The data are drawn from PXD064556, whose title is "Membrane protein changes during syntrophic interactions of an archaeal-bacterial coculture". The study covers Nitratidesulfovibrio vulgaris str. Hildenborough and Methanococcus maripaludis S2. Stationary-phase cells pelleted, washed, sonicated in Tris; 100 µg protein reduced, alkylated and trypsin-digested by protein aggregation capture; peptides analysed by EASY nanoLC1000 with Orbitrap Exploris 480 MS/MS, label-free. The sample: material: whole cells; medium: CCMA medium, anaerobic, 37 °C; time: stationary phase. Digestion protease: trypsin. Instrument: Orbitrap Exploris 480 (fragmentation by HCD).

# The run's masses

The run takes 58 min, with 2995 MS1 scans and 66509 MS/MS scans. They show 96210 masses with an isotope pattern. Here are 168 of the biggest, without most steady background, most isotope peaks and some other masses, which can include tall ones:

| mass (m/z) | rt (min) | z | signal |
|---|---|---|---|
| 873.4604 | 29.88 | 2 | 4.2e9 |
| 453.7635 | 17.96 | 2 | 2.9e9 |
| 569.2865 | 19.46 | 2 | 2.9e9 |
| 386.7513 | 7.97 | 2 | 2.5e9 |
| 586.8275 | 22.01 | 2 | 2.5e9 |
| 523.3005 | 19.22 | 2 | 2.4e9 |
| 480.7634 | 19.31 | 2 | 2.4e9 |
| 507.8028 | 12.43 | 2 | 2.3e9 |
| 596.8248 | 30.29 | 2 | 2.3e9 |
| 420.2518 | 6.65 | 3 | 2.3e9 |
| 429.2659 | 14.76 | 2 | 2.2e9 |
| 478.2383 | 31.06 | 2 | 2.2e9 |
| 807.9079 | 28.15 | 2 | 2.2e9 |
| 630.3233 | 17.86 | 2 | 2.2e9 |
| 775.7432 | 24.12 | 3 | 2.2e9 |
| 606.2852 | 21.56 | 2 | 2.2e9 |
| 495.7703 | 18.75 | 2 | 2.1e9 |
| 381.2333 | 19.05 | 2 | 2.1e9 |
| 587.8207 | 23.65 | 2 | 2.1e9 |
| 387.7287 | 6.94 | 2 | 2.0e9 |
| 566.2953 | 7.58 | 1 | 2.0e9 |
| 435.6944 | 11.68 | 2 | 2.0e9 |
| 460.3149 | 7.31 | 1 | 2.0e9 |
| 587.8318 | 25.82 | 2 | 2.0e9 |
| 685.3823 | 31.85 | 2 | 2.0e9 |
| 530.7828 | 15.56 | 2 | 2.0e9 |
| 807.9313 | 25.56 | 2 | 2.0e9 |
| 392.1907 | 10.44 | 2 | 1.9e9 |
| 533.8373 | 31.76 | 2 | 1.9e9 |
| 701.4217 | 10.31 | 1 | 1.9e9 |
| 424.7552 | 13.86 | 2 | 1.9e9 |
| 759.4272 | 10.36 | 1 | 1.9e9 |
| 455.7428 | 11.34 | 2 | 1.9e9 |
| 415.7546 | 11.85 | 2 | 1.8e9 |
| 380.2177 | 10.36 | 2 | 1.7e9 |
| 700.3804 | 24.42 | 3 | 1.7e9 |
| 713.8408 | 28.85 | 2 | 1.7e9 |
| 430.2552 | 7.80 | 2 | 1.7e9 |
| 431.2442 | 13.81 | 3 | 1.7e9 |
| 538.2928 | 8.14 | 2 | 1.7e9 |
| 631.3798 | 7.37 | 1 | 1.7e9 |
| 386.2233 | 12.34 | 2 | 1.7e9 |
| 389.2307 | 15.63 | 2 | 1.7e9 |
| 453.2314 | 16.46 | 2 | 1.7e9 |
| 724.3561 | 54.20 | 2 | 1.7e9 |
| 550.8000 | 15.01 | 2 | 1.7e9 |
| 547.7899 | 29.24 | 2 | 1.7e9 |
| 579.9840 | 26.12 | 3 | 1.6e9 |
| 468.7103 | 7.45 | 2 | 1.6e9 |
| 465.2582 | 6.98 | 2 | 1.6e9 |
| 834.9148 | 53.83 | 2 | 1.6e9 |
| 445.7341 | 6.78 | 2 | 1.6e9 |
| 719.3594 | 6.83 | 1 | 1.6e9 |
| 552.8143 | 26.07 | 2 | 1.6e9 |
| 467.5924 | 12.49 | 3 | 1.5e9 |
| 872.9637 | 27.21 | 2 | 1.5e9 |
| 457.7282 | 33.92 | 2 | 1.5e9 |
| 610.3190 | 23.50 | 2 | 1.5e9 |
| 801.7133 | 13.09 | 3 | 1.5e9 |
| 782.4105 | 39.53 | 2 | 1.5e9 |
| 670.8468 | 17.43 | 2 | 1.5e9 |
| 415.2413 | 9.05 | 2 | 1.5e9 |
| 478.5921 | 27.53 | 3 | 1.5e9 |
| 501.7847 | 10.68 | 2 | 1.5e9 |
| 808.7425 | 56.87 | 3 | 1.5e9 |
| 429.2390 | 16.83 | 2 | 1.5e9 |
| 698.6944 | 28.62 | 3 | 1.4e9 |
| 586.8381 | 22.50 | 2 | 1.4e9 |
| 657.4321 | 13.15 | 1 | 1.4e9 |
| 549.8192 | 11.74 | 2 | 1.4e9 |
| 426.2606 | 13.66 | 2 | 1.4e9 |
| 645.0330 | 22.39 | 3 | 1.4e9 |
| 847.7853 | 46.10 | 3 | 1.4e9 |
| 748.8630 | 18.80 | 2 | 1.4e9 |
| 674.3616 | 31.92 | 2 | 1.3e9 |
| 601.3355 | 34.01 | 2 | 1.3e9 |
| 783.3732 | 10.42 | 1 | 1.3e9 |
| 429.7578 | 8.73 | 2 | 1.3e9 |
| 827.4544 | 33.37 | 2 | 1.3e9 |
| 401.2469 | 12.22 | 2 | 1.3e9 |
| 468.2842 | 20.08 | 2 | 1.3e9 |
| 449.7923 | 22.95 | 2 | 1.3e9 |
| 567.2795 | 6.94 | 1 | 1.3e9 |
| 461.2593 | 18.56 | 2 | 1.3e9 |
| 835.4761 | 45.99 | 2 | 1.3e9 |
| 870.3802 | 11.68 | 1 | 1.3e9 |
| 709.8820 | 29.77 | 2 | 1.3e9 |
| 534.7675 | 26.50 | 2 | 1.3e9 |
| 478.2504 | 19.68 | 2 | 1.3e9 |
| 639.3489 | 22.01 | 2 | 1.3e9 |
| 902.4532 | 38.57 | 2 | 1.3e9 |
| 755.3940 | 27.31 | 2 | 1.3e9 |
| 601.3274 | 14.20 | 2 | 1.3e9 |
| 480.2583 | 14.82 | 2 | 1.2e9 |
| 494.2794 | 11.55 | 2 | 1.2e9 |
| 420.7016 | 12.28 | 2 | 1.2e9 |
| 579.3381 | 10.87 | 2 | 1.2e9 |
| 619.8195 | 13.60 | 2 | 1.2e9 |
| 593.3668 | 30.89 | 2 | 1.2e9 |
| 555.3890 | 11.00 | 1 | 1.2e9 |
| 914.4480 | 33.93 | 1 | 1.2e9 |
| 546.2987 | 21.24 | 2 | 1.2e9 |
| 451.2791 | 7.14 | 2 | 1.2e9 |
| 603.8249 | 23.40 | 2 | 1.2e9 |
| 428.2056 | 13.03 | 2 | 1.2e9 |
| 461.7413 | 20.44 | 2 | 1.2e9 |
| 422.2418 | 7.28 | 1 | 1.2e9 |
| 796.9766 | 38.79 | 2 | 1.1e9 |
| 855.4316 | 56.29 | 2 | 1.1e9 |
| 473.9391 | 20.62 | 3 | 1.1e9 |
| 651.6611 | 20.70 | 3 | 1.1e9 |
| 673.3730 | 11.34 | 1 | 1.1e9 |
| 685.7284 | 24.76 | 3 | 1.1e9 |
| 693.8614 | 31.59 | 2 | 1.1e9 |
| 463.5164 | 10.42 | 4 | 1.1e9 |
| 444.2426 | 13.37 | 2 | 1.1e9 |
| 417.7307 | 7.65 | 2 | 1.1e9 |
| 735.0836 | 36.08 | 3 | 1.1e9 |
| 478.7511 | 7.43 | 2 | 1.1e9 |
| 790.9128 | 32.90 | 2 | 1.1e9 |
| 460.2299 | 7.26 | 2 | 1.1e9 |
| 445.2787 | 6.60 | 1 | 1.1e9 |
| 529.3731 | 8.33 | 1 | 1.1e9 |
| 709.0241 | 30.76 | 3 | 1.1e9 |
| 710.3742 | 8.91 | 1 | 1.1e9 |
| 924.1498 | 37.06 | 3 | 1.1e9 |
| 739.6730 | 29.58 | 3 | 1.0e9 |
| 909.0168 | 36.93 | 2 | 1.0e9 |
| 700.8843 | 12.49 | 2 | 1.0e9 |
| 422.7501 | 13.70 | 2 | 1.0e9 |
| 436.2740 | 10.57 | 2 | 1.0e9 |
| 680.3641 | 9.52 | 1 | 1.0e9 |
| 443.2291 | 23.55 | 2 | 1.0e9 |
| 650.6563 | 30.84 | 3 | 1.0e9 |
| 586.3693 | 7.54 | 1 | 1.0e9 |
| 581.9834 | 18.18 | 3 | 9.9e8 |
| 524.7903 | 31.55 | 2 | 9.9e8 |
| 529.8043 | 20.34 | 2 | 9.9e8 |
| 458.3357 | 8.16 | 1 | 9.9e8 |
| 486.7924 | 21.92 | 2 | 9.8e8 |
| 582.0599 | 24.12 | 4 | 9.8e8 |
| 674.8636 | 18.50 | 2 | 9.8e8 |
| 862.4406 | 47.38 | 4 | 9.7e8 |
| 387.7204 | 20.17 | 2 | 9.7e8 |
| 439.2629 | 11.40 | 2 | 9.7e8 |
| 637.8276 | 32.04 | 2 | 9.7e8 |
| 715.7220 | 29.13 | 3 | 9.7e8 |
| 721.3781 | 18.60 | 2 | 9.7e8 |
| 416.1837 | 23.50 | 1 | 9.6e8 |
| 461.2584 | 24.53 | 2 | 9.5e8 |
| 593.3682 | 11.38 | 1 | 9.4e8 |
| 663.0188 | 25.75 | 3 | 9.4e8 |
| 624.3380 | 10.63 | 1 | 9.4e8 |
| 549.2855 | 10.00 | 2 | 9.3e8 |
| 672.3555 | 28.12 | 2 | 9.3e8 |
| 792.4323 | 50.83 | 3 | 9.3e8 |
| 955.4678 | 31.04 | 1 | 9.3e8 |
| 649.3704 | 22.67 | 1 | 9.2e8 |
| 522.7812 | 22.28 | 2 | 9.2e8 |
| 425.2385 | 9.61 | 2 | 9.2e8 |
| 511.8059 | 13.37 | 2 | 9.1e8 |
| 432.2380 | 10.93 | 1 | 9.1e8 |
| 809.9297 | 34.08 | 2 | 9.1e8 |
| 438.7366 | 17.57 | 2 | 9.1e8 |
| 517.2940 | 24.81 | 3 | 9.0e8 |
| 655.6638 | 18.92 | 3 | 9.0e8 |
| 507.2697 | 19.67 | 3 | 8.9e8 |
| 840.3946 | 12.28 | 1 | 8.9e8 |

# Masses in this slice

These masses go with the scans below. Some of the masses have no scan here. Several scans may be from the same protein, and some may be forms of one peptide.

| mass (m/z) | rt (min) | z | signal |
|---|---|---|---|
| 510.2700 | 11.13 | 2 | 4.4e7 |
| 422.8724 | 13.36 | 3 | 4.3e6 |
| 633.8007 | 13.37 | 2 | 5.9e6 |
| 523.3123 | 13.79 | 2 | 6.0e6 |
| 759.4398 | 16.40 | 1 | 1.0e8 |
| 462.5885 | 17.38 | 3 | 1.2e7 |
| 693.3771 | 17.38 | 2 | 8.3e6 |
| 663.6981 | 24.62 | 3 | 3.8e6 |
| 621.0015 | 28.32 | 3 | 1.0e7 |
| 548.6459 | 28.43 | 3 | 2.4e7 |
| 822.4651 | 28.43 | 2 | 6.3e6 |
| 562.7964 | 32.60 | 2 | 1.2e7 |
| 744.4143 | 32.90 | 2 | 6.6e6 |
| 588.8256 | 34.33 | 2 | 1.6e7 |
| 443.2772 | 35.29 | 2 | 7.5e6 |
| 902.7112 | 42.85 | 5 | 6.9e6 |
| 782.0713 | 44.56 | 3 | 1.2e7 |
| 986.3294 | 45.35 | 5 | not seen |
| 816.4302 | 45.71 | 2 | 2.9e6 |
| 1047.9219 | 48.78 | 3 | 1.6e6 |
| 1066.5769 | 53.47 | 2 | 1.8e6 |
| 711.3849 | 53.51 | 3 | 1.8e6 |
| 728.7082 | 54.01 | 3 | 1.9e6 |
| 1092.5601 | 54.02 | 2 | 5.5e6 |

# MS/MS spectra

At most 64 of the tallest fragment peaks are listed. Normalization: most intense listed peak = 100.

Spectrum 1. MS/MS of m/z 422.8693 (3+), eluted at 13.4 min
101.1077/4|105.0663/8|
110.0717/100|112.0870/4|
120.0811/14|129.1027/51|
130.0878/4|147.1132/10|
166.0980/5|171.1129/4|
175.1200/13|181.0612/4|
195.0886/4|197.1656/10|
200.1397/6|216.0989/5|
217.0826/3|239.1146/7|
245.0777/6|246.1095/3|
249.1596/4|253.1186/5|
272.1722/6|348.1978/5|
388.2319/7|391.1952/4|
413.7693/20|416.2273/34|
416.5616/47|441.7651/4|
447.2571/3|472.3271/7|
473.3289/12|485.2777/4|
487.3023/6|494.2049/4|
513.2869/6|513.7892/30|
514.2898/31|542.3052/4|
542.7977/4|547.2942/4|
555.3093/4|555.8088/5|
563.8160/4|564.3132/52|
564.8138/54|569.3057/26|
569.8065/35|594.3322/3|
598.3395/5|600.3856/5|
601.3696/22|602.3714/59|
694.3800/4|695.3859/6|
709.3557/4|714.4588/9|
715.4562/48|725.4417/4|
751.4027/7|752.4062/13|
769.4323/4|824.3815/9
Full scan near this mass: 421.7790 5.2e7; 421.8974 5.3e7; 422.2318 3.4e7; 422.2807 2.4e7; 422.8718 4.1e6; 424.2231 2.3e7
First choice: SQNLDDFDKGK
Estimated confidence: 0.90
Other possibilities: nothing close
Interpreted peaks: 101.1077 imm K, 120.0811 imm F, 129.1027 y1-18, 130.0878 y1-17, 147.1132 y1, 216.0989 b2, 447.2571 y4, 594.3322 y5, 709.3557 y6, 824.3815 y7

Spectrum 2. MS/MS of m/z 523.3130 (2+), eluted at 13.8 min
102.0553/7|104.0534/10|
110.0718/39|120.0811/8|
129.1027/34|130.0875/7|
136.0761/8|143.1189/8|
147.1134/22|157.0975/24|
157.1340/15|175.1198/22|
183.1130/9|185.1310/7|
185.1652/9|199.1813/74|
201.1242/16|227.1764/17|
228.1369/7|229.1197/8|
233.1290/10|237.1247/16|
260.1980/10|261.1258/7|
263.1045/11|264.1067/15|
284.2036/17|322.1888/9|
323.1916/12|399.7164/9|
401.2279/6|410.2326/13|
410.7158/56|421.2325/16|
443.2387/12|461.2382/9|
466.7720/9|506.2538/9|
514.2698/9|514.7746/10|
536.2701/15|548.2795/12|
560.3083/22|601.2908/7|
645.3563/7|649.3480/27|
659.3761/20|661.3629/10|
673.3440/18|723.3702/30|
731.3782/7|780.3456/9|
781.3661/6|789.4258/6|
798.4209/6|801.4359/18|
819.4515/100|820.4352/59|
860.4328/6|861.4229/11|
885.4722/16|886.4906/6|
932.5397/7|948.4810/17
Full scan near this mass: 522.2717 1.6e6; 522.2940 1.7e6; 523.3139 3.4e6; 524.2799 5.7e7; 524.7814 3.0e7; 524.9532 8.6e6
First choice: LIGIIDHHK
Estimated confidence: 0.99
Other possibilities: nothing close
Interpreted peaks: 110.0718 imm H, 129.1027 y1-18, 130.0875 y1-17, 147.1134 y1, 199.1813 a2, 227.1764 b2, 401.2279 y7-18^2, 410.2326 y7^2, 421.2325 y3, 466.7720 y8^2, 649.3480 y5, 801.4359 y7-18, 819.4515 y7, 932.5397 y8
Probable co-eluting peptide: VGAPYVENAK/2 at m/z 524.28, with 157.0975 b2, 228.1369 b3, 461.2382 y4, 560.3083 y5, 723.3702 y6, 948.4810 y9

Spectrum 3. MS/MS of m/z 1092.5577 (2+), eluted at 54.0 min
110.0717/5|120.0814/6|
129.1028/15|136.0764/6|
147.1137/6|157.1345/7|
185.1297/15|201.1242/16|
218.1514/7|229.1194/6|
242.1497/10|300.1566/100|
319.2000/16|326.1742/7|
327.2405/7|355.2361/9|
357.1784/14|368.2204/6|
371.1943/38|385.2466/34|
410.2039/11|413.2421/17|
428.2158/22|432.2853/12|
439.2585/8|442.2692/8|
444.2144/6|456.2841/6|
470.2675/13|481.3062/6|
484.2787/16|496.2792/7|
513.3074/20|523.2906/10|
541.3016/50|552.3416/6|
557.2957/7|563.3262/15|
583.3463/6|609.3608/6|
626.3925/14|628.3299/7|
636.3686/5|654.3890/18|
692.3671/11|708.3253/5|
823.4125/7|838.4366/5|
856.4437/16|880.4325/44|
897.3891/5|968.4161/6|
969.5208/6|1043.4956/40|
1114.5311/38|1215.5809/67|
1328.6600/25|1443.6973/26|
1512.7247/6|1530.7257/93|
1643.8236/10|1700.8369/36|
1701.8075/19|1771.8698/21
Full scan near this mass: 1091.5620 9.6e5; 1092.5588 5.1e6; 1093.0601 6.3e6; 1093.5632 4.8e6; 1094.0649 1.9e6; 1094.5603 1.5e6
First choice: LADIAGISDITAYGMEMLTAK
Estimated confidence: 0.99
Other possibilities: nothing close
Interpreted peaks: 129.1028 y1-18, 136.0764 imm Y, 147.1137 y1, 157.1345 a2, 185.1297 b2, 201.1242 y2-17, 218.1514 y2, 229.1194 DI internal, 242.1497 IAG internal, 300.1566 b3, 319.2000 y3, 355.2361 IAGI internal, 357.1784 DIAG internal, 371.1943 ADIA internal, 385.2466 a4, 413.2421 b4, 432.2853 y4, 456.2841 a5, 484.2787 b5, 513.3074 a6, 523.2906 b6-18, 541.3016 b6, 563.3262 y5, 626.3925 a7, 636.3686 b7-18, 654.3890 b7, 692.3671 y6, 823.4125 y7, 838.4366 b9-18, 856.4437 b9, 880.4325 y8, 1043.4956 y9, 1114.5311 y10, 1215.5809 y11, 1328.6600 y12, 1443.6973 y13, 1512.7247 y14-18, 1530.7257 y14, 1643.8236 y15, 1700.8369 y16, 1771.8698 y17

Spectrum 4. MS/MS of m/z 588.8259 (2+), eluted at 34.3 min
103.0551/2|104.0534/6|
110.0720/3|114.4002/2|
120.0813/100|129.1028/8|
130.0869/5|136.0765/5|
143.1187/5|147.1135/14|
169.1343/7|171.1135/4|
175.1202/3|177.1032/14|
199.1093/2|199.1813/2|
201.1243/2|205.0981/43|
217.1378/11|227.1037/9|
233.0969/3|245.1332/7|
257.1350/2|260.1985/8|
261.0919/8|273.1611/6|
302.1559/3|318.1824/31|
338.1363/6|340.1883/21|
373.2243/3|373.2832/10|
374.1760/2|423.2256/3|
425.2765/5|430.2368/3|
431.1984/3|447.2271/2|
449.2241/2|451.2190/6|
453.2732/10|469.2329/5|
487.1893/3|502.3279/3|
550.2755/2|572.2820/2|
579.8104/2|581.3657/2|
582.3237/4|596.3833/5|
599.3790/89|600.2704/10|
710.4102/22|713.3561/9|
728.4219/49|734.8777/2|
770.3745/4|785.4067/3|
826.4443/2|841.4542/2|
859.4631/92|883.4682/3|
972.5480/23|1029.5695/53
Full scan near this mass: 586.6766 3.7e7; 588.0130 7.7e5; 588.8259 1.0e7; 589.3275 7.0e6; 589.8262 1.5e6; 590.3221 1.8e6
First choice: FGLMEPELIK
Estimated confidence: 0.99
Other possibilities: nothing close
Interpreted peaks: 104.0534 imm M, 120.0813 imm F, 129.1028 y1-18, 130.0869 y1-17, 143.1187 GL-28 internal, 147.1135 y1, 171.1135 GL internal, 177.1032 a2, 199.1093 EP-28 internal, 205.0981 b2, 217.1378 LM-28 internal, 227.1037 EP internal, 233.0969 ME-28 internal, 245.1332 LM internal, 260.1985 y2, 261.0919 ME internal, 302.1559 GLM internal, 318.1824 b3, 340.1883 PEL internal, 373.2832 y3, 374.1760 LME internal, 430.2368 y7^2, 431.1984 GLME internal, 449.2241 b4, 453.2732 PELI internal, 469.2329 EPEL internal, 487.1893 MEPE internal, 502.3279 y4, 581.3657 y5-18, 599.3790 y5, 710.4102 y6-18, 728.4219 y6, 841.4542 y7-18, 859.4631 y7, 972.5480 y8, 1029.5695 y9

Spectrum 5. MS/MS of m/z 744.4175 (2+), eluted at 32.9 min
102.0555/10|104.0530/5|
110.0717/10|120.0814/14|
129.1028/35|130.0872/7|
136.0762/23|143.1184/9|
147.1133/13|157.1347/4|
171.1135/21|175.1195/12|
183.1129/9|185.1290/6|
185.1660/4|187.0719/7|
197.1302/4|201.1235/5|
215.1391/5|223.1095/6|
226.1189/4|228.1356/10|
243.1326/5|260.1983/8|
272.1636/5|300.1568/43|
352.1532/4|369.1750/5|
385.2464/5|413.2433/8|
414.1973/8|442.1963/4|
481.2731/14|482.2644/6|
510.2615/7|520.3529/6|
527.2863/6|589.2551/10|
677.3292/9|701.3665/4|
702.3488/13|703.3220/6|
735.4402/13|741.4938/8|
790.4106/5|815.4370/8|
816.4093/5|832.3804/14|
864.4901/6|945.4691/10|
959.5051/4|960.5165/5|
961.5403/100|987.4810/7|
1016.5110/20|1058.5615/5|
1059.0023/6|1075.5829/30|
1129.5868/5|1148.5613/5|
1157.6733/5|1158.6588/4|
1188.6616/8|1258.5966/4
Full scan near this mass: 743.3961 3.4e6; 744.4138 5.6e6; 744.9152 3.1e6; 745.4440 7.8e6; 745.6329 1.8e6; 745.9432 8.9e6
First choice: LGELNPESQFILK
Estimated confidence: 0.99
Other possibilities: nothing close
Interpreted peaks: 102.0555 imm E, 120.0814 imm F, 129.1028 y1-18, 130.0872 y1-17, 143.1184 a2, 147.1133 y1, 171.1135 b2, 187.0719 GE internal, 215.1391 EL-28 internal, 228.1356 LN internal, 243.1326 EL internal, 260.1983 y2, 272.1636 a3, 300.1568 b3, 385.2464 a4, 413.2433 b4, 414.1973 GELN internal, 442.1963 PESQ internal, 481.2731 y8^2, 510.2615 b5-17, 520.3529 y4, 527.2863 b5, 702.3488 PESQFI internal, 735.4402 y6, 864.4901 y7, 961.5403 y8, 1058.5615 y9-17, 1075.5829 y9, 1188.6616 y10
Probable co-eluting peptide: MGVALALGDDIDAAR/2 at m/z 744.39, with 175.1195 y1, 832.3804 y8, 945.4691 y9, 1016.5110 y10, 1129.5868 y11

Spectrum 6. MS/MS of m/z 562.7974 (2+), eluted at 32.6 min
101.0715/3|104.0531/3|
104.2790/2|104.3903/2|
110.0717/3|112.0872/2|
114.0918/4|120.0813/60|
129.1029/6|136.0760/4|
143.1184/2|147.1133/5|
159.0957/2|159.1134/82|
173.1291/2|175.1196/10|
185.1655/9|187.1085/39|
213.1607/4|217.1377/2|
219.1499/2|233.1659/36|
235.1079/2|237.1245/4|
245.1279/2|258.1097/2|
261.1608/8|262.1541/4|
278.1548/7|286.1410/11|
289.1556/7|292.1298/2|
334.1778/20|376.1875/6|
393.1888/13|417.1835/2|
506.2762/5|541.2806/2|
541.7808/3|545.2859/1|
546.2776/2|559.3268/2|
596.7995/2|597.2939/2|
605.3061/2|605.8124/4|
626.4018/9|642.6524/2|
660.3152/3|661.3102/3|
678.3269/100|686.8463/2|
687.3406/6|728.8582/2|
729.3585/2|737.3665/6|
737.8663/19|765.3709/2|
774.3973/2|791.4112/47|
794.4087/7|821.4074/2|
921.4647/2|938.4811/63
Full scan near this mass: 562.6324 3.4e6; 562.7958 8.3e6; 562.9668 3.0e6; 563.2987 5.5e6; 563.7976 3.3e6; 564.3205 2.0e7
First choice: SVFIDGLMSR
Estimated confidence: 0.99
Other possibilities: nothing close
Interpreted peaks: 104.0531 imm M, 112.0872 imm R-17, 120.0813 imm F, 159.1134 a2, 175.1196 y1, 187.1085 b2, 233.1659 FI-28 internal, 245.1279 y2-17, 261.1608 FI internal, 262.1541 y2, 286.1410 IDG internal, 334.1778 b3, 376.1875 FID internal, 393.1888 y3, 417.1835 DGLM internal, 506.2762 y4, 545.2859 y5-18, 546.2776 y5-17, 660.3152 y6-18, 678.3269 y6, 791.4112 y7, 938.4811 y8

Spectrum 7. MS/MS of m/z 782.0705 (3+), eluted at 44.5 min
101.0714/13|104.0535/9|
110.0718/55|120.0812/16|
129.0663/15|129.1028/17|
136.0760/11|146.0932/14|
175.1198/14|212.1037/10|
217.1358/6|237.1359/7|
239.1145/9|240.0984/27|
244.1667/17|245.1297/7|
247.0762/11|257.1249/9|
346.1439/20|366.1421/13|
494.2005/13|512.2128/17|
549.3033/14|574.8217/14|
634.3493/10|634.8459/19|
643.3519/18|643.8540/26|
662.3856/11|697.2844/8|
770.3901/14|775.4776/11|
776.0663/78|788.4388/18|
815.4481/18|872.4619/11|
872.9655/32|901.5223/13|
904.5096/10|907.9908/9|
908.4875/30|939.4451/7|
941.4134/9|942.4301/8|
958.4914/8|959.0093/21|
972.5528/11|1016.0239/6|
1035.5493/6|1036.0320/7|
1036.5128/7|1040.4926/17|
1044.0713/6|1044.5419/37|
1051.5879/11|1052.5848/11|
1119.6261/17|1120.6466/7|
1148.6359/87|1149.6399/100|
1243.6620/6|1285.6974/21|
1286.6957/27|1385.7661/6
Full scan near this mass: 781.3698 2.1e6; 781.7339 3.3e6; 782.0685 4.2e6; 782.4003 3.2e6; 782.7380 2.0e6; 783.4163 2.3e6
First choice: unassigned
Part of the spectrum fits: QQGNTADMLVHPFELLSSISR/3 at m/z 781.74, with 175.1198 y1, 257.1249 b2, 549.3033 y5, 662.3856 y6, 904.5096 y8, 1148.6359 y10, 1285.6974 y11

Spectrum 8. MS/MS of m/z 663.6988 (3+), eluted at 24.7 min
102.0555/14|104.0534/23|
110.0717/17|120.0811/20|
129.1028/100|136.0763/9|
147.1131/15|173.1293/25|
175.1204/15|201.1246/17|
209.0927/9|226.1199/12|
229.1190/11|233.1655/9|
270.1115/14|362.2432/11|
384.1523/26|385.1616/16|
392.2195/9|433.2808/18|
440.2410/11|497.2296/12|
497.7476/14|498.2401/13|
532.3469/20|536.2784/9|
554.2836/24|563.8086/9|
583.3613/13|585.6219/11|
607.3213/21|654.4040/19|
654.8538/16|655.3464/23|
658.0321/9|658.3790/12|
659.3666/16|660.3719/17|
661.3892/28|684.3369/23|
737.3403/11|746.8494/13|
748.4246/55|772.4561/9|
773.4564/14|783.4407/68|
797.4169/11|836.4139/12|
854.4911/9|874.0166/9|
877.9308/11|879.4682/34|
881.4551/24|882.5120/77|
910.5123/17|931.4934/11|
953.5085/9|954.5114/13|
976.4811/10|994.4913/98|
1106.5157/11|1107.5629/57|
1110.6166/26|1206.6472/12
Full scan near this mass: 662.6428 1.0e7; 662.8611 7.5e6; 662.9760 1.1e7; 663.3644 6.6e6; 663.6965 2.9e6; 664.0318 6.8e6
First choice: KVGIGQAEVIDMSEVASKK
Estimated confidence: 0.99
Other possibilities: nothing close
Interpreted peaks: 102.0555 imm E, 104.0534 imm M, 129.1028 y1-18, 147.1131 y1, 201.1246 EV-28 internal, 229.1190 EV internal, 362.2432 y3, 392.2195 b8^2, 433.2808 y4, 440.2410 y8^2, 497.7476 y9^2, 532.3469 y5, 554.2836 y10^2, 583.3613 b6, 654.4040 b7, 658.0321 prec-17^3, 661.3892 y6, 748.4246 y7, 783.4407 b8, 879.4682 y8, 881.4551 y17^2, 882.5120 b9, 976.4811 y9-18, 994.4913 y9, 1107.5629 y10, 1110.6166 b11, 1206.6472 y11

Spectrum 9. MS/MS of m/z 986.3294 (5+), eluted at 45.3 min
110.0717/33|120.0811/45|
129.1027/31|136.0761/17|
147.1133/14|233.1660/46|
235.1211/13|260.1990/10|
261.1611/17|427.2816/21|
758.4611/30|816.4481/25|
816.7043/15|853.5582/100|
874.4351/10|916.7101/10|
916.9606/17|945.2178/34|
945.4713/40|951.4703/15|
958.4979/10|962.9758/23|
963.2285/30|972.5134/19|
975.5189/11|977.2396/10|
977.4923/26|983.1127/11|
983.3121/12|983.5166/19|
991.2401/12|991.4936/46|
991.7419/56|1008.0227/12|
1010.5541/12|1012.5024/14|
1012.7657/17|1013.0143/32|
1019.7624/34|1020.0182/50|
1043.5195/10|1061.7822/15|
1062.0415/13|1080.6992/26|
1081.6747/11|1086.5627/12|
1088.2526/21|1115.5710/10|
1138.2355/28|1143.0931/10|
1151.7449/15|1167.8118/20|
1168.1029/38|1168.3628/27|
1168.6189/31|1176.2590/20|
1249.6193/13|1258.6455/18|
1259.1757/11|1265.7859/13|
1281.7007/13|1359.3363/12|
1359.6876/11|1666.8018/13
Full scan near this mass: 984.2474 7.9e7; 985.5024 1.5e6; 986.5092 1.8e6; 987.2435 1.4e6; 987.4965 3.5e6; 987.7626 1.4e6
First choice: no reliable match

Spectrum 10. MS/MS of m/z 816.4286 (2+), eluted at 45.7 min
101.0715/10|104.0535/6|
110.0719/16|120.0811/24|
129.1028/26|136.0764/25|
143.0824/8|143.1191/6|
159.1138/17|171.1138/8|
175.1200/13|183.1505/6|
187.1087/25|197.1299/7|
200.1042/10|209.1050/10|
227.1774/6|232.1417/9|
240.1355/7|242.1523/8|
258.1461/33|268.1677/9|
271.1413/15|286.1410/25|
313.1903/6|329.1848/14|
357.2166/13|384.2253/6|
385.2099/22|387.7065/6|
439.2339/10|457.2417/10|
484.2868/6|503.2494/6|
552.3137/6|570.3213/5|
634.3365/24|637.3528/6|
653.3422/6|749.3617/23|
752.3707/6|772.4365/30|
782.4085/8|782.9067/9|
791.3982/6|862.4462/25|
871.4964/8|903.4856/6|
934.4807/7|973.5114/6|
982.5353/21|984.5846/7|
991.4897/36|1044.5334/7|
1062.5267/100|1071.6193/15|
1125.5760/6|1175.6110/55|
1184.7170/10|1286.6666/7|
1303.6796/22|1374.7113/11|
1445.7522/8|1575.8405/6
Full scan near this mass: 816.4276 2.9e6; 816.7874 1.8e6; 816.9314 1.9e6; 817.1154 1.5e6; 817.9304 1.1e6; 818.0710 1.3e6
First choice: KEAIQNLIDEMAEK
Estimated confidence: 0.30
Other possibilities: KEAQINLIDEMAEK (0.05); something else (0.65)
Interpreted peaks under the best match: 101.0715 imm Q, 104.0535 imm M, 129.1028 y1-18, 240.1355 b2-18, 258.1461 b2, 313.1903 AIQ internal, 329.1848 b3, 552.3137 b5-18, 570.3213 b5, 634.3365 b11-18^2, 752.3707 y13^2, 1062.5267 y9, 1303.6796 y11, 1374.7113 y12
Probable co-eluting peptide: VADVVPYLENYLSLVPGKDTVR/3 at m/z 816.45, with 171.1138 b2, 175.1200 y1, 286.1410 b3, 385.2099 b4, 772.4365 y7, 1071.6193 y10, 1184.7170 y11

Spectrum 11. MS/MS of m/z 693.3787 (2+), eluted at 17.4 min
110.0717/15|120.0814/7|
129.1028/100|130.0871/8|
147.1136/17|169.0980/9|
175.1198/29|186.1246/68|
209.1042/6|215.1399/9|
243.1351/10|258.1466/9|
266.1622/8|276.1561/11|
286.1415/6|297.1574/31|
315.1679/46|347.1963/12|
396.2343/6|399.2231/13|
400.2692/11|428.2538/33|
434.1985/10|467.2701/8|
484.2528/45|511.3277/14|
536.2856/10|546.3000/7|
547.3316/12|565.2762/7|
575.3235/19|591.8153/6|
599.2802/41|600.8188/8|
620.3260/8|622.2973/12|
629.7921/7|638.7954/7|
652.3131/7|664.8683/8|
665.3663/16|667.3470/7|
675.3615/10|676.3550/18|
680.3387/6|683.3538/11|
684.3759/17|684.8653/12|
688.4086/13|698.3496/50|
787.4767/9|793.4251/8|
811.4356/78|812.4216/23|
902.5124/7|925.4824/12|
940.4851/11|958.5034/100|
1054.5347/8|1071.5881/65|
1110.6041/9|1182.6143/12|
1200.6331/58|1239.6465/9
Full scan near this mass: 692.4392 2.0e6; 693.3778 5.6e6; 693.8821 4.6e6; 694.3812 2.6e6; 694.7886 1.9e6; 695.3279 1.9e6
First choice: GKELFLVDHAEK
Estimated confidence: 0.99
Other possibilities: nothing close
Interpreted peaks: 110.0717 imm H, 120.0814 imm F, 129.1028 y1-18, 130.0871 y1-17, 147.1136 y1, 169.0980 b2-17, 186.1246 b2, 209.1042 HA internal, 215.1399 EL-28 internal, 243.1351 EL internal, 258.1466 y2-18, 276.1561 y2, 297.1574 b3-18, 315.1679 b3, 347.1963 y3, 428.2538 b4, 484.2528 y4, 575.3235 b5, 591.8153 y10-18^2, 599.2802 y5, 600.8188 y10^2, 620.3260 b11^2, 664.8683 y11^2, 680.3387 y6-18, 684.3759 prec-18^2, 684.8653 prec-17^2, 688.4086 b6, 698.3496 y6, 787.4767 b7, 793.4251 y7-18, 811.4356 y7, 902.5124 b8, 940.4851 y8-18, 958.5034 y8, 1071.5881 y9, 1110.6041 b10, 1182.6143 y10-18, 1200.6331 y10, 1239.6465 b11

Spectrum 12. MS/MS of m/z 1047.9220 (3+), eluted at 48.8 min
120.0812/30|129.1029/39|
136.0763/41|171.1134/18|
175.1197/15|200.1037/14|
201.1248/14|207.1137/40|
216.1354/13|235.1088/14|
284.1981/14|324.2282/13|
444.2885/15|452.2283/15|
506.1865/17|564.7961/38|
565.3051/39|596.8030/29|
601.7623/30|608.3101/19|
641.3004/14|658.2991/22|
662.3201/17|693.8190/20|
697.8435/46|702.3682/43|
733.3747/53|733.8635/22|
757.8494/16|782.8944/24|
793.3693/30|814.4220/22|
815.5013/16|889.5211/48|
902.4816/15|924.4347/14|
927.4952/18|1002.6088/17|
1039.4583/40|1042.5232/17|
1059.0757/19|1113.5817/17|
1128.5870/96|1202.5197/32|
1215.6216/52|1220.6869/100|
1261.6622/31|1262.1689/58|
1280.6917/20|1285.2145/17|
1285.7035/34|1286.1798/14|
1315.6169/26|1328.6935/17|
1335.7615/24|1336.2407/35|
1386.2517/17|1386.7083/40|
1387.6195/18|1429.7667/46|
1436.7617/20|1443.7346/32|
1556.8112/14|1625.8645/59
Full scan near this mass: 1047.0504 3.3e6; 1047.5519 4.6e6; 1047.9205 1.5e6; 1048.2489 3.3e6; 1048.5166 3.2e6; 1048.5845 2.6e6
First choice: IGISTTEPIIYLSKPVGSTASVISELYFR
Estimated confidence: 0.90
Other possibilities: nothing close
Interpreted peaks: 120.0812 imm F, 136.0763 imm Y, 171.1134 b2, 175.1197 y1, 284.1981 b3, 324.2282 PII internal, 702.3682 b7, 814.4220 y6, 927.4952 y7, 1059.0757 y19^2, 1113.5817 y9, 1220.6869 y22^2, 1285.2145 y23^2, 1285.7035 y11, 1386.2517 y25^2, 1429.7667 y26^2, 1625.8645 y15
Probable co-eluting peptide: AGRYEEAFDYLAQALDLSPESIHLYNR/3 at m/z 1047.85, with 452.2283 y3, 1039.4583 b9, 1128.5870 y9, 1202.5197 b10, 1215.6216 y10, 1328.6935 y11, 1443.7346 y12, 1556.8112 y13

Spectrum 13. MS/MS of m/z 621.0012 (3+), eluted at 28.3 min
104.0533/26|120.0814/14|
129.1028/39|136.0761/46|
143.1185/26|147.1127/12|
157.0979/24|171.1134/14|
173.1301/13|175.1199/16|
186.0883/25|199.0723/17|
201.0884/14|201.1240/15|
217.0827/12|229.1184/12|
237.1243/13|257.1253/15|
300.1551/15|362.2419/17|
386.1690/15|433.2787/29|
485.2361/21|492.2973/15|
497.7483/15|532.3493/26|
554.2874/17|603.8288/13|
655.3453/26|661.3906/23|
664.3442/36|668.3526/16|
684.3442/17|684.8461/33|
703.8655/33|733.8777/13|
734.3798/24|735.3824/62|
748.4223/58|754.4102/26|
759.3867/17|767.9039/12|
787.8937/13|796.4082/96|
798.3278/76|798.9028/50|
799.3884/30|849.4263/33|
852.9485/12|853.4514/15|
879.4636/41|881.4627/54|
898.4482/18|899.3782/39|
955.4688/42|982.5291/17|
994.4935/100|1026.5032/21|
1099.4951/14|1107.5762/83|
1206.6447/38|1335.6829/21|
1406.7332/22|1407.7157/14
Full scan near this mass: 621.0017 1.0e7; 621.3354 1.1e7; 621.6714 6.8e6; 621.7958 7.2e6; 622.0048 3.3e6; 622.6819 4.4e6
Relative to scan 8, this peptide measures about 128.09 Da lighter. Recurring here: that scan's y7, y8, y9, y9^2, y10, y10^2, y11 and y17^2. Shifted by that mass: scan 8's b8 to 655.3453 (b7 here), b9 to 754.4102 (b8 here), b11 to 982.5291 (b10 here).
First choice: VGIGQAEVIDMSEVASKK
Estimated confidence: 0.99
Other possibilities: nothing close
Interpreted peaks: 104.0533 imm M, 129.1028 a2, 143.1185 GI-28 internal, 147.1127 y1, 157.0979 b2, 171.1134 GI internal, 186.0883 GQ internal, 199.0723 SE-18 internal, 201.0884 AE internal, 201.1240 EV-28 internal, 217.0827 SE internal, 229.1184 EV internal, 257.1253 GQA internal, 300.1551 AEV internal, 362.2419 y3, 386.1690 GQAE internal, 433.2787 y4, 497.7483 y9^2, 532.3493 y5, 554.2874 y10^2, 603.8288 y11^2, 655.3453 b7, 661.3906 y6, 668.3526 y12^2, 703.8655 y13^2, 748.4223 y7, 754.4102 b8, 759.3867 y14-17^2, 767.9039 y14^2, 787.8937 y15-17^2, 796.4082 y15^2, 849.4263 b17-17^2, 852.9485 y16^2, 853.4514 y16^2 iso1, 879.4636 y8, 881.4627 y17^2, 982.5291 b10, 994.4935 y9, 1107.5762 y10, 1206.6447 y11, 1335.6829 y12, 1406.7332 y13

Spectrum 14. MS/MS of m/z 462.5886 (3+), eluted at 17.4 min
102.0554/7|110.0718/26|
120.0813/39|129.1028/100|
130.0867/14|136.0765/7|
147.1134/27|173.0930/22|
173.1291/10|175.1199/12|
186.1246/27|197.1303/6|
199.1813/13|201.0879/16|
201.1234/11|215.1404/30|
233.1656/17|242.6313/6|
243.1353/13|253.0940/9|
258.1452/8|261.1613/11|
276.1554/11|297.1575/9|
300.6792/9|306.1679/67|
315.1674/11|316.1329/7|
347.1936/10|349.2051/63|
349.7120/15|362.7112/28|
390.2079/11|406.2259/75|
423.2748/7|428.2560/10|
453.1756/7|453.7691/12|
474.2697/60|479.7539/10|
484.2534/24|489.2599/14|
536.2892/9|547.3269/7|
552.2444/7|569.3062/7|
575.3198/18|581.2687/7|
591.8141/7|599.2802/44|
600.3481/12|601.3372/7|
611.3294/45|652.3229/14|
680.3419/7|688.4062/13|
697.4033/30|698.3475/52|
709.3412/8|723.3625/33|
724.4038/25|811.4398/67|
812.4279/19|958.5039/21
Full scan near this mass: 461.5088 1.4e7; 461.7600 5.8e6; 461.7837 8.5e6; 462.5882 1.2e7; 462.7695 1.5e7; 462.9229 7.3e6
Same neutral mass as scan 11, at another charge and at about the same time. Shared peaks include scan 11's y1, y2, y3, y4, y5, y6, y7 and y8.
First choice: GKELFLVDHAEK
Estimated confidence: 0.99
Other possibilities: nothing close
Interpreted peaks: 102.0554 imm E, 110.0718 imm H, 120.0813 imm F, 129.1028 y1-18, 130.0867 y1-17, 147.1134 y1, 173.0930 AE-28 internal, 186.1246 b2, 201.0879 AE internal, 215.1404 EL-28 internal, 233.1656 LF-28 internal, 242.6313 y4^2, 243.1353 EL internal, 253.0940 DH internal, 258.1452 y2-18, 261.1613 LF internal, 276.1554 y2, 297.1575 b3-18, 315.1674 b3, 347.1936 y3, 406.2259 y7^2, 428.2560 b4, 453.1756 DHAE internal, 479.7539 y8^2, 484.2534 y4, 536.2892 y9^2, 547.3269 a5, 575.3198 b5, 581.2687 y5-18, 591.8141 y10-18^2, 599.2802 y5, 680.3419 y6-18, 688.4062 b6, 698.3475 y6, 811.4398 y7, 958.5039 y8

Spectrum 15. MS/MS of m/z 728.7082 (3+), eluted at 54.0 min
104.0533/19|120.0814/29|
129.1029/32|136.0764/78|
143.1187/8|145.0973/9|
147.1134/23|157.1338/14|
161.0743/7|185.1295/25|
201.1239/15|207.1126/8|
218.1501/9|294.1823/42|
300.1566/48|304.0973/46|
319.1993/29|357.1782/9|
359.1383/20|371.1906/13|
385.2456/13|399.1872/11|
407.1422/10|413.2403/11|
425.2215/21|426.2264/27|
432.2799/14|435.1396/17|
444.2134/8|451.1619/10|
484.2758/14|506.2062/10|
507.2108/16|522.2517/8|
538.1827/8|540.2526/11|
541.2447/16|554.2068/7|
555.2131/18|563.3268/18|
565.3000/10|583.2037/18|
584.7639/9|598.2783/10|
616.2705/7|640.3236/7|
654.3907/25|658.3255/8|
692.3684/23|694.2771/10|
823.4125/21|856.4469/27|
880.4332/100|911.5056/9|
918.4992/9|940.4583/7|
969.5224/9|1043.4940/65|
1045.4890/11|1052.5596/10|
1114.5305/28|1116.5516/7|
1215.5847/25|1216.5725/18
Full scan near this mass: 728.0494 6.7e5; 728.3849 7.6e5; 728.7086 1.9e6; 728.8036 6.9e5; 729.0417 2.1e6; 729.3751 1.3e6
Same neutral mass as scan 3, in a different charge state and at about the same time. Recurring here: that scan's y4, y5, y6, y7, y8, y9, y10 and y11.
First choice: LADIAGISDITAYGMEMLTAK
Estimated confidence: 0.99
Other possibilities: nothing close
Interpreted peaks: 104.0533 imm M, 129.1029 y1-18, 136.0764 imm Y, 147.1134 y1, 157.1338 a2, 185.1295 b2, 201.1239 y2-17, 218.1501 y2, 300.1566 b3, 319.1993 y3, 357.1782 DIAG internal, 385.2456 a4, 413.2403 b4, 432.2799 y4, 484.2758 b5, 522.2517 y9^2, 563.3268 y5, 654.3907 b7, 692.3684 y6, 823.4125 y7, 856.4469 b9, 880.4332 y8, 969.5224 b10, 1043.4940 y9, 1052.5596 b11-18, 1114.5305 y10, 1215.5847 y11

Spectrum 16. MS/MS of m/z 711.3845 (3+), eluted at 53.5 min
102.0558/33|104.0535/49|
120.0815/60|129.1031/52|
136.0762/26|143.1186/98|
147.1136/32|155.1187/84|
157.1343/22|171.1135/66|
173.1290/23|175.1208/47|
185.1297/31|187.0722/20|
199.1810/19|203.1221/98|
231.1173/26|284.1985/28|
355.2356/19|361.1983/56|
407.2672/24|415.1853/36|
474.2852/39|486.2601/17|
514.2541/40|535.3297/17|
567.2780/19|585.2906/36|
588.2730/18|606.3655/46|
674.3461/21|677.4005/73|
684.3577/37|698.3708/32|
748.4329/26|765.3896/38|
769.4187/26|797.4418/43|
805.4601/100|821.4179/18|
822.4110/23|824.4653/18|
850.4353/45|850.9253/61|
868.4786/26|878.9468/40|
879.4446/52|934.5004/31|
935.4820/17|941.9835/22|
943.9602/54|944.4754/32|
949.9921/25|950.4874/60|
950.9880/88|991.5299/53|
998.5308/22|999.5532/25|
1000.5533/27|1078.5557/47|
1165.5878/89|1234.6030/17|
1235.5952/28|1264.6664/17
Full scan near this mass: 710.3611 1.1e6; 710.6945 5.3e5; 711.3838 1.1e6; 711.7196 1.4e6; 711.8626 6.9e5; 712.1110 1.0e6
First choice: GIEDVAVLAVSSGEGAAAQFLK
Estimated confidence: 0.99
Other possibilities: nothing close
Interpreted peaks: 102.0558 imm E, 120.0815 imm F, 129.1031 y1-18, 143.1186 a2, 147.1136 y1, 157.1343 LA-28 internal, 171.1135 b2, 185.1297 LA internal, 187.0722 GE internal, 284.1985 AVL internal, 355.2356 AVLA internal, 407.2672 y3, 415.1853 b4, 486.2601 a5, 514.2541 b5, 535.3297 y4, 567.2780 b6-18, 585.2906 b6, 606.3655 y5, 677.4005 y6, 684.3577 b7, 748.4329 y7, 797.4418 b8, 805.4601 y8, 868.4786 b9, 934.5004 y9, 991.5299 y10, 1078.5557 y11, 1165.5878 y12, 1264.6664 y13

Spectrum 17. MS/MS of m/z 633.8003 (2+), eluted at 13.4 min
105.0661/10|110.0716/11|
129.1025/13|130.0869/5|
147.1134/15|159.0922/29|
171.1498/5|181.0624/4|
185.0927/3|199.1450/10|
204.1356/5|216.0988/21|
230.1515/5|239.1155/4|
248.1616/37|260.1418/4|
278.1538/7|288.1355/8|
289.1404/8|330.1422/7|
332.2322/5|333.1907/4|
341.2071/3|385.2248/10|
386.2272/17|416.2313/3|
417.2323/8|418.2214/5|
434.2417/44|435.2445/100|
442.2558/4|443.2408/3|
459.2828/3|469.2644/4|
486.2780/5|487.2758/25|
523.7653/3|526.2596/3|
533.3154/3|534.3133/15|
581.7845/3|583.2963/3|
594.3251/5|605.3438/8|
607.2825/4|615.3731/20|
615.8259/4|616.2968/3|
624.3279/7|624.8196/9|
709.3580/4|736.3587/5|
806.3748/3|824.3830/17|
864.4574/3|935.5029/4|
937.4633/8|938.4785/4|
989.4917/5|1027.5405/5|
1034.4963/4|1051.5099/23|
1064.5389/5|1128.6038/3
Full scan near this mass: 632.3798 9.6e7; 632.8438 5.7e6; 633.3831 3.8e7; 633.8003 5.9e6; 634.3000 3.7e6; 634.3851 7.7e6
Same neutral mass as scan 1, at another charge and at about the same time. Shared peaks include scan 1's b2, y1, y5, y6 and y7.
First choice: SQNLDDFDKGK
Estimated confidence: 0.90
Other possibilities: nothing close
Interpreted peaks: 129.1025 y1-18, 130.0869 y1-17, 147.1134 y1, 204.1356 y2, 216.0988 b2, 330.1422 b3, 332.2322 y3, 526.2596 y9^2, 594.3251 y5, 709.3580 y6, 806.3748 y7-18, 824.3830 y7, 937.4633 y8, 1051.5099 y9

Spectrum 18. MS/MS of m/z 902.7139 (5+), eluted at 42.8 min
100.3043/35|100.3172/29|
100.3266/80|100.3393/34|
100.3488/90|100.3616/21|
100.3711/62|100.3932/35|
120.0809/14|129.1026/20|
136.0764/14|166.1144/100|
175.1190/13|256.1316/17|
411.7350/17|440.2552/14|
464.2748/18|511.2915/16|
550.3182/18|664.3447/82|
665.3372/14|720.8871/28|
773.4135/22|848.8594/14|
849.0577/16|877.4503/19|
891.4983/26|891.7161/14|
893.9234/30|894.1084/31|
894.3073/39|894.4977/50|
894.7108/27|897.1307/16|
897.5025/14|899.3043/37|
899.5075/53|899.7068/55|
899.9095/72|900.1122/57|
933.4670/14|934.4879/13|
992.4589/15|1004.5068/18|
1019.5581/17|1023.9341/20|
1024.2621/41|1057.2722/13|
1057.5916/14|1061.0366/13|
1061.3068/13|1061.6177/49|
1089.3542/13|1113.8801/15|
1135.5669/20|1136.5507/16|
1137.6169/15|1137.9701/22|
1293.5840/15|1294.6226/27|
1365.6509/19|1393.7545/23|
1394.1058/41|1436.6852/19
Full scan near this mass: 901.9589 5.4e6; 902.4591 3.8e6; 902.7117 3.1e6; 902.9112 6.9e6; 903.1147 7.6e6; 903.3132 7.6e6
First choice: no reliable match

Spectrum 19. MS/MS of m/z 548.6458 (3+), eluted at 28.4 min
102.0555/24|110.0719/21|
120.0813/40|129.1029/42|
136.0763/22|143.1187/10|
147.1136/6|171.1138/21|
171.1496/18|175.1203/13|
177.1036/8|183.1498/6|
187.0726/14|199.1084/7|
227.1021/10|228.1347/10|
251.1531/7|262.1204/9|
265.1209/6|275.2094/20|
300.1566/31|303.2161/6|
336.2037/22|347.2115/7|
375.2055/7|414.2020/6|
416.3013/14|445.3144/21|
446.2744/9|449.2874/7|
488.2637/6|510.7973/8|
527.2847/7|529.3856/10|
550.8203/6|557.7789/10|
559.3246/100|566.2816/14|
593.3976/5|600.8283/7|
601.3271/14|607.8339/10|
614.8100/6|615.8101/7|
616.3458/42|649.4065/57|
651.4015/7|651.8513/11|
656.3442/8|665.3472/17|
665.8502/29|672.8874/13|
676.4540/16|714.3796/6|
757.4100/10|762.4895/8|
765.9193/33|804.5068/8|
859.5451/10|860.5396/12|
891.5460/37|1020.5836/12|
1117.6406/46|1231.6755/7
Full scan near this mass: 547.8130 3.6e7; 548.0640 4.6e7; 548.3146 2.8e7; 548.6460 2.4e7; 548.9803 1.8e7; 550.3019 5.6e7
Relative to scan 5, the neutral mass is about 156.10 Da heavier. The peaks in common include that scan's b2, b3 and b5. Shifted by that mass: scan 5's y1 to 303.2161 (y2 here), y2 to 416.3013 (y3 here), y4 to 676.4540 (y5 here), y6 to 891.5460 (y7 here), y7 to 1020.5836 (y8 here).
First choice: LGELNPESQFILKR
Estimated confidence: 0.99
Other possibilities: nothing close
Interpreted peaks: 102.0555 imm E, 120.0813 imm F, 143.1187 a2, 171.1138 b2, 175.1203 y1, 187.0726 GE internal, 199.1084 PE-28 internal, 227.1021 PE internal, 228.1347 LN internal, 300.1566 b3, 303.2161 y2, 414.2020 GELN internal, 416.3013 y3, 446.2744 y7^2, 510.7973 y8^2, 527.2847 b5, 529.3856 y4, 559.3246 y9^2, 607.8339 y10-17^2, 616.3458 y10^2, 672.8874 y11^2, 676.4540 y5, 757.4100 y13-17^2, 765.9193 y13^2, 804.5068 y6, 891.5460 y7, 1020.5836 y8, 1117.6406 y9, 1231.6755 y10
Probable co-eluting peptide: VVHLDKPFTYEPLGFGIKK/4 at m/z 547.81, with 147.1136 y1, 275.2094 y2, 336.2037 b3, 445.3144 y4, 449.2874 b4, 649.4065 y6, 762.4895 y7, 859.5451 y8

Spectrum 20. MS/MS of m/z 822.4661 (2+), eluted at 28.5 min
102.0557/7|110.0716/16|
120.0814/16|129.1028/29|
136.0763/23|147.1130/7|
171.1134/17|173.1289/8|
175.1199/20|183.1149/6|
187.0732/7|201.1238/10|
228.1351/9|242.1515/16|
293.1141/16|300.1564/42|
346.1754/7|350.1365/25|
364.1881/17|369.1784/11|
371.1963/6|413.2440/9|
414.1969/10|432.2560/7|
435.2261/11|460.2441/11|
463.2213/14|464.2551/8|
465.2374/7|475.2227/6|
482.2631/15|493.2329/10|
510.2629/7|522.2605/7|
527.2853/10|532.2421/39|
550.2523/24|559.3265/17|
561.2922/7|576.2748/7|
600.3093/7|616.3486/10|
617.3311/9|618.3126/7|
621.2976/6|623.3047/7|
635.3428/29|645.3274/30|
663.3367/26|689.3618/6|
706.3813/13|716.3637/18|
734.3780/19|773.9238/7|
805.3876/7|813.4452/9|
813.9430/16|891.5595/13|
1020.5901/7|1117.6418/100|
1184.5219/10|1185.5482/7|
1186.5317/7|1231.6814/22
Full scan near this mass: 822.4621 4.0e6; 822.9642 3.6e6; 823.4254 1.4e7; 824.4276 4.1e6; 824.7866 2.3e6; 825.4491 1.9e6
Same neutral mass as scan 19, at another charge and at about the same time. Recurring here: that scan's b3, b5, y1, y8, y9, y9^2, y10 and y10^2.
First choice: LGELNPESQFILKR
Estimated confidence: 0.90
Other possibilities: nothing close
Interpreted peaks: 102.0557 imm E, 120.0814 imm F, 171.1134 b2, 175.1199 y1, 300.1564 b3, 413.2440 b4, 510.2629 b5-17, 527.2853 b5, 559.3265 y9^2, 616.3486 y10^2, 813.9430 prec-17^2, 1020.5901 y8, 1117.6418 y9, 1231.6814 y10

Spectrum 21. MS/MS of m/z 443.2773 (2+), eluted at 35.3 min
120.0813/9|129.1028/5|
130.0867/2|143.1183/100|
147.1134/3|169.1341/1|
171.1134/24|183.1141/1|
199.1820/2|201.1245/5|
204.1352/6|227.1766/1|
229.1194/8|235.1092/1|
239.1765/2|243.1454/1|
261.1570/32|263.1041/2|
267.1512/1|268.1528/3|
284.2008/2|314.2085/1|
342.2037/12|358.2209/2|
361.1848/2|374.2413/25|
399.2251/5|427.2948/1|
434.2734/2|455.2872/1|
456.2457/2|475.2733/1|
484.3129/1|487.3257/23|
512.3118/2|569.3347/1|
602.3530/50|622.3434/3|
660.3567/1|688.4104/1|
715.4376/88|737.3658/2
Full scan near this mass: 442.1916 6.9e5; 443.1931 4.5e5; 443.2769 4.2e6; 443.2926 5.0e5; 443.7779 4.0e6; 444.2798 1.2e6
First choice: GILDIIGGK
Estimated confidence: 0.99
Other possibilities: nothing close
Interpreted peaks: 129.1028 y1-18, 130.0867 y1-17, 143.1183 a2, 147.1134 y1, 171.1134 b2, 199.1820 IL-28 internal, 201.1245 LD-28 internal, 204.1352 y2, 227.1766 IL internal, 229.1194 LD internal, 243.1454 y3-18, 261.1570 y3, 284.2008 b3, 342.2037 ILD internal, 358.2209 y7^2, 374.2413 y4, 399.2251 b4, 434.2734 prec-18^2, 455.2872 ILDI internal, 484.3129 a5, 487.3257 y5, 512.3118 b5, 602.3530 y6, 715.4376 y7

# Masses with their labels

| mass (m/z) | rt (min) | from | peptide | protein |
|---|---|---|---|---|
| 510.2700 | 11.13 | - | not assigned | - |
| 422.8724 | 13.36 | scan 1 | SQNLDDFDKGK | ppaC |
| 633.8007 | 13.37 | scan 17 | SQNLDDFDKGK | ppaC |
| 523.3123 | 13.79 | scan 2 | LIGIIDHHK | ppaC |
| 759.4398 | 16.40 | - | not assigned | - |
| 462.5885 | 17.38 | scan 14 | GKELFLVDHAEK | ppaC |
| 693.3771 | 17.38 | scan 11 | GKELFLVDHAEK | ppaC |
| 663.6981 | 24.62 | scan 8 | KVGIGQAEVIDMSEVASKK | ppaC |
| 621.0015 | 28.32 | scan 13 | VGIGQAEVIDMSEVASKK | ppaC |
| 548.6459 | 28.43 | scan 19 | LGELNPESQFILKR | ppaC |
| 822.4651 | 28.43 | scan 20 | LGELNPESQFILKR | ppaC |
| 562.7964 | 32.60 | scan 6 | SVFIDGLMSR | ppaC |
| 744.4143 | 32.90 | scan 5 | LGELNPESQFILK | ppaC |
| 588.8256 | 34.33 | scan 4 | FGLMEPELIK | ppaC |
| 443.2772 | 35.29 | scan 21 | GILDIIGGK | ppaC |
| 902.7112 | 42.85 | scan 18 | not assigned | - |
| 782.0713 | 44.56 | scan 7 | not assigned | - |
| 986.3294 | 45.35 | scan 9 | not assigned | - |
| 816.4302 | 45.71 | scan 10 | KEAIQNLIDEMAEK (only a guess) | a variant or close relative of ppaC, if the peptide is right |
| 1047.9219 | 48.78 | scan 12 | IGISTTEPIIYLSKPVGSTASVISELYFR | ppaC |
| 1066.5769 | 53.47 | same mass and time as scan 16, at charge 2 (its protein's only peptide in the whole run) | GIEDVAVLAVSSGEGAAAQFLK | diguanylate cyclase (Q72EE2) (rests on one peptide) |
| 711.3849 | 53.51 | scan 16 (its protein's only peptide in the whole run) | GIEDVAVLAVSSGEGAAAQFLK | diguanylate cyclase (Q72EE2) (rests on one peptide) |
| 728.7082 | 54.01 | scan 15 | LADIAGISDITAYGMEMLTAK | ppaC |
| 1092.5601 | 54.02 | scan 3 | LADIAGISDITAYGMEMLTAK | ppaC |

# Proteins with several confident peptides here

- Scans 1, 2, 3, 4, 5, 6, 8, 11, 12, 13, 14, 15, 17, 19, 20 and 21: 12 peptides of inorganic diphosphatase (ppaC, Q6M0Q0, Methanococcus maripaludis). These scans cover residues 32-55, 59-128, 167-187, 212-230 and 284-293 of its 307 residues. Scan 10 may belong here too.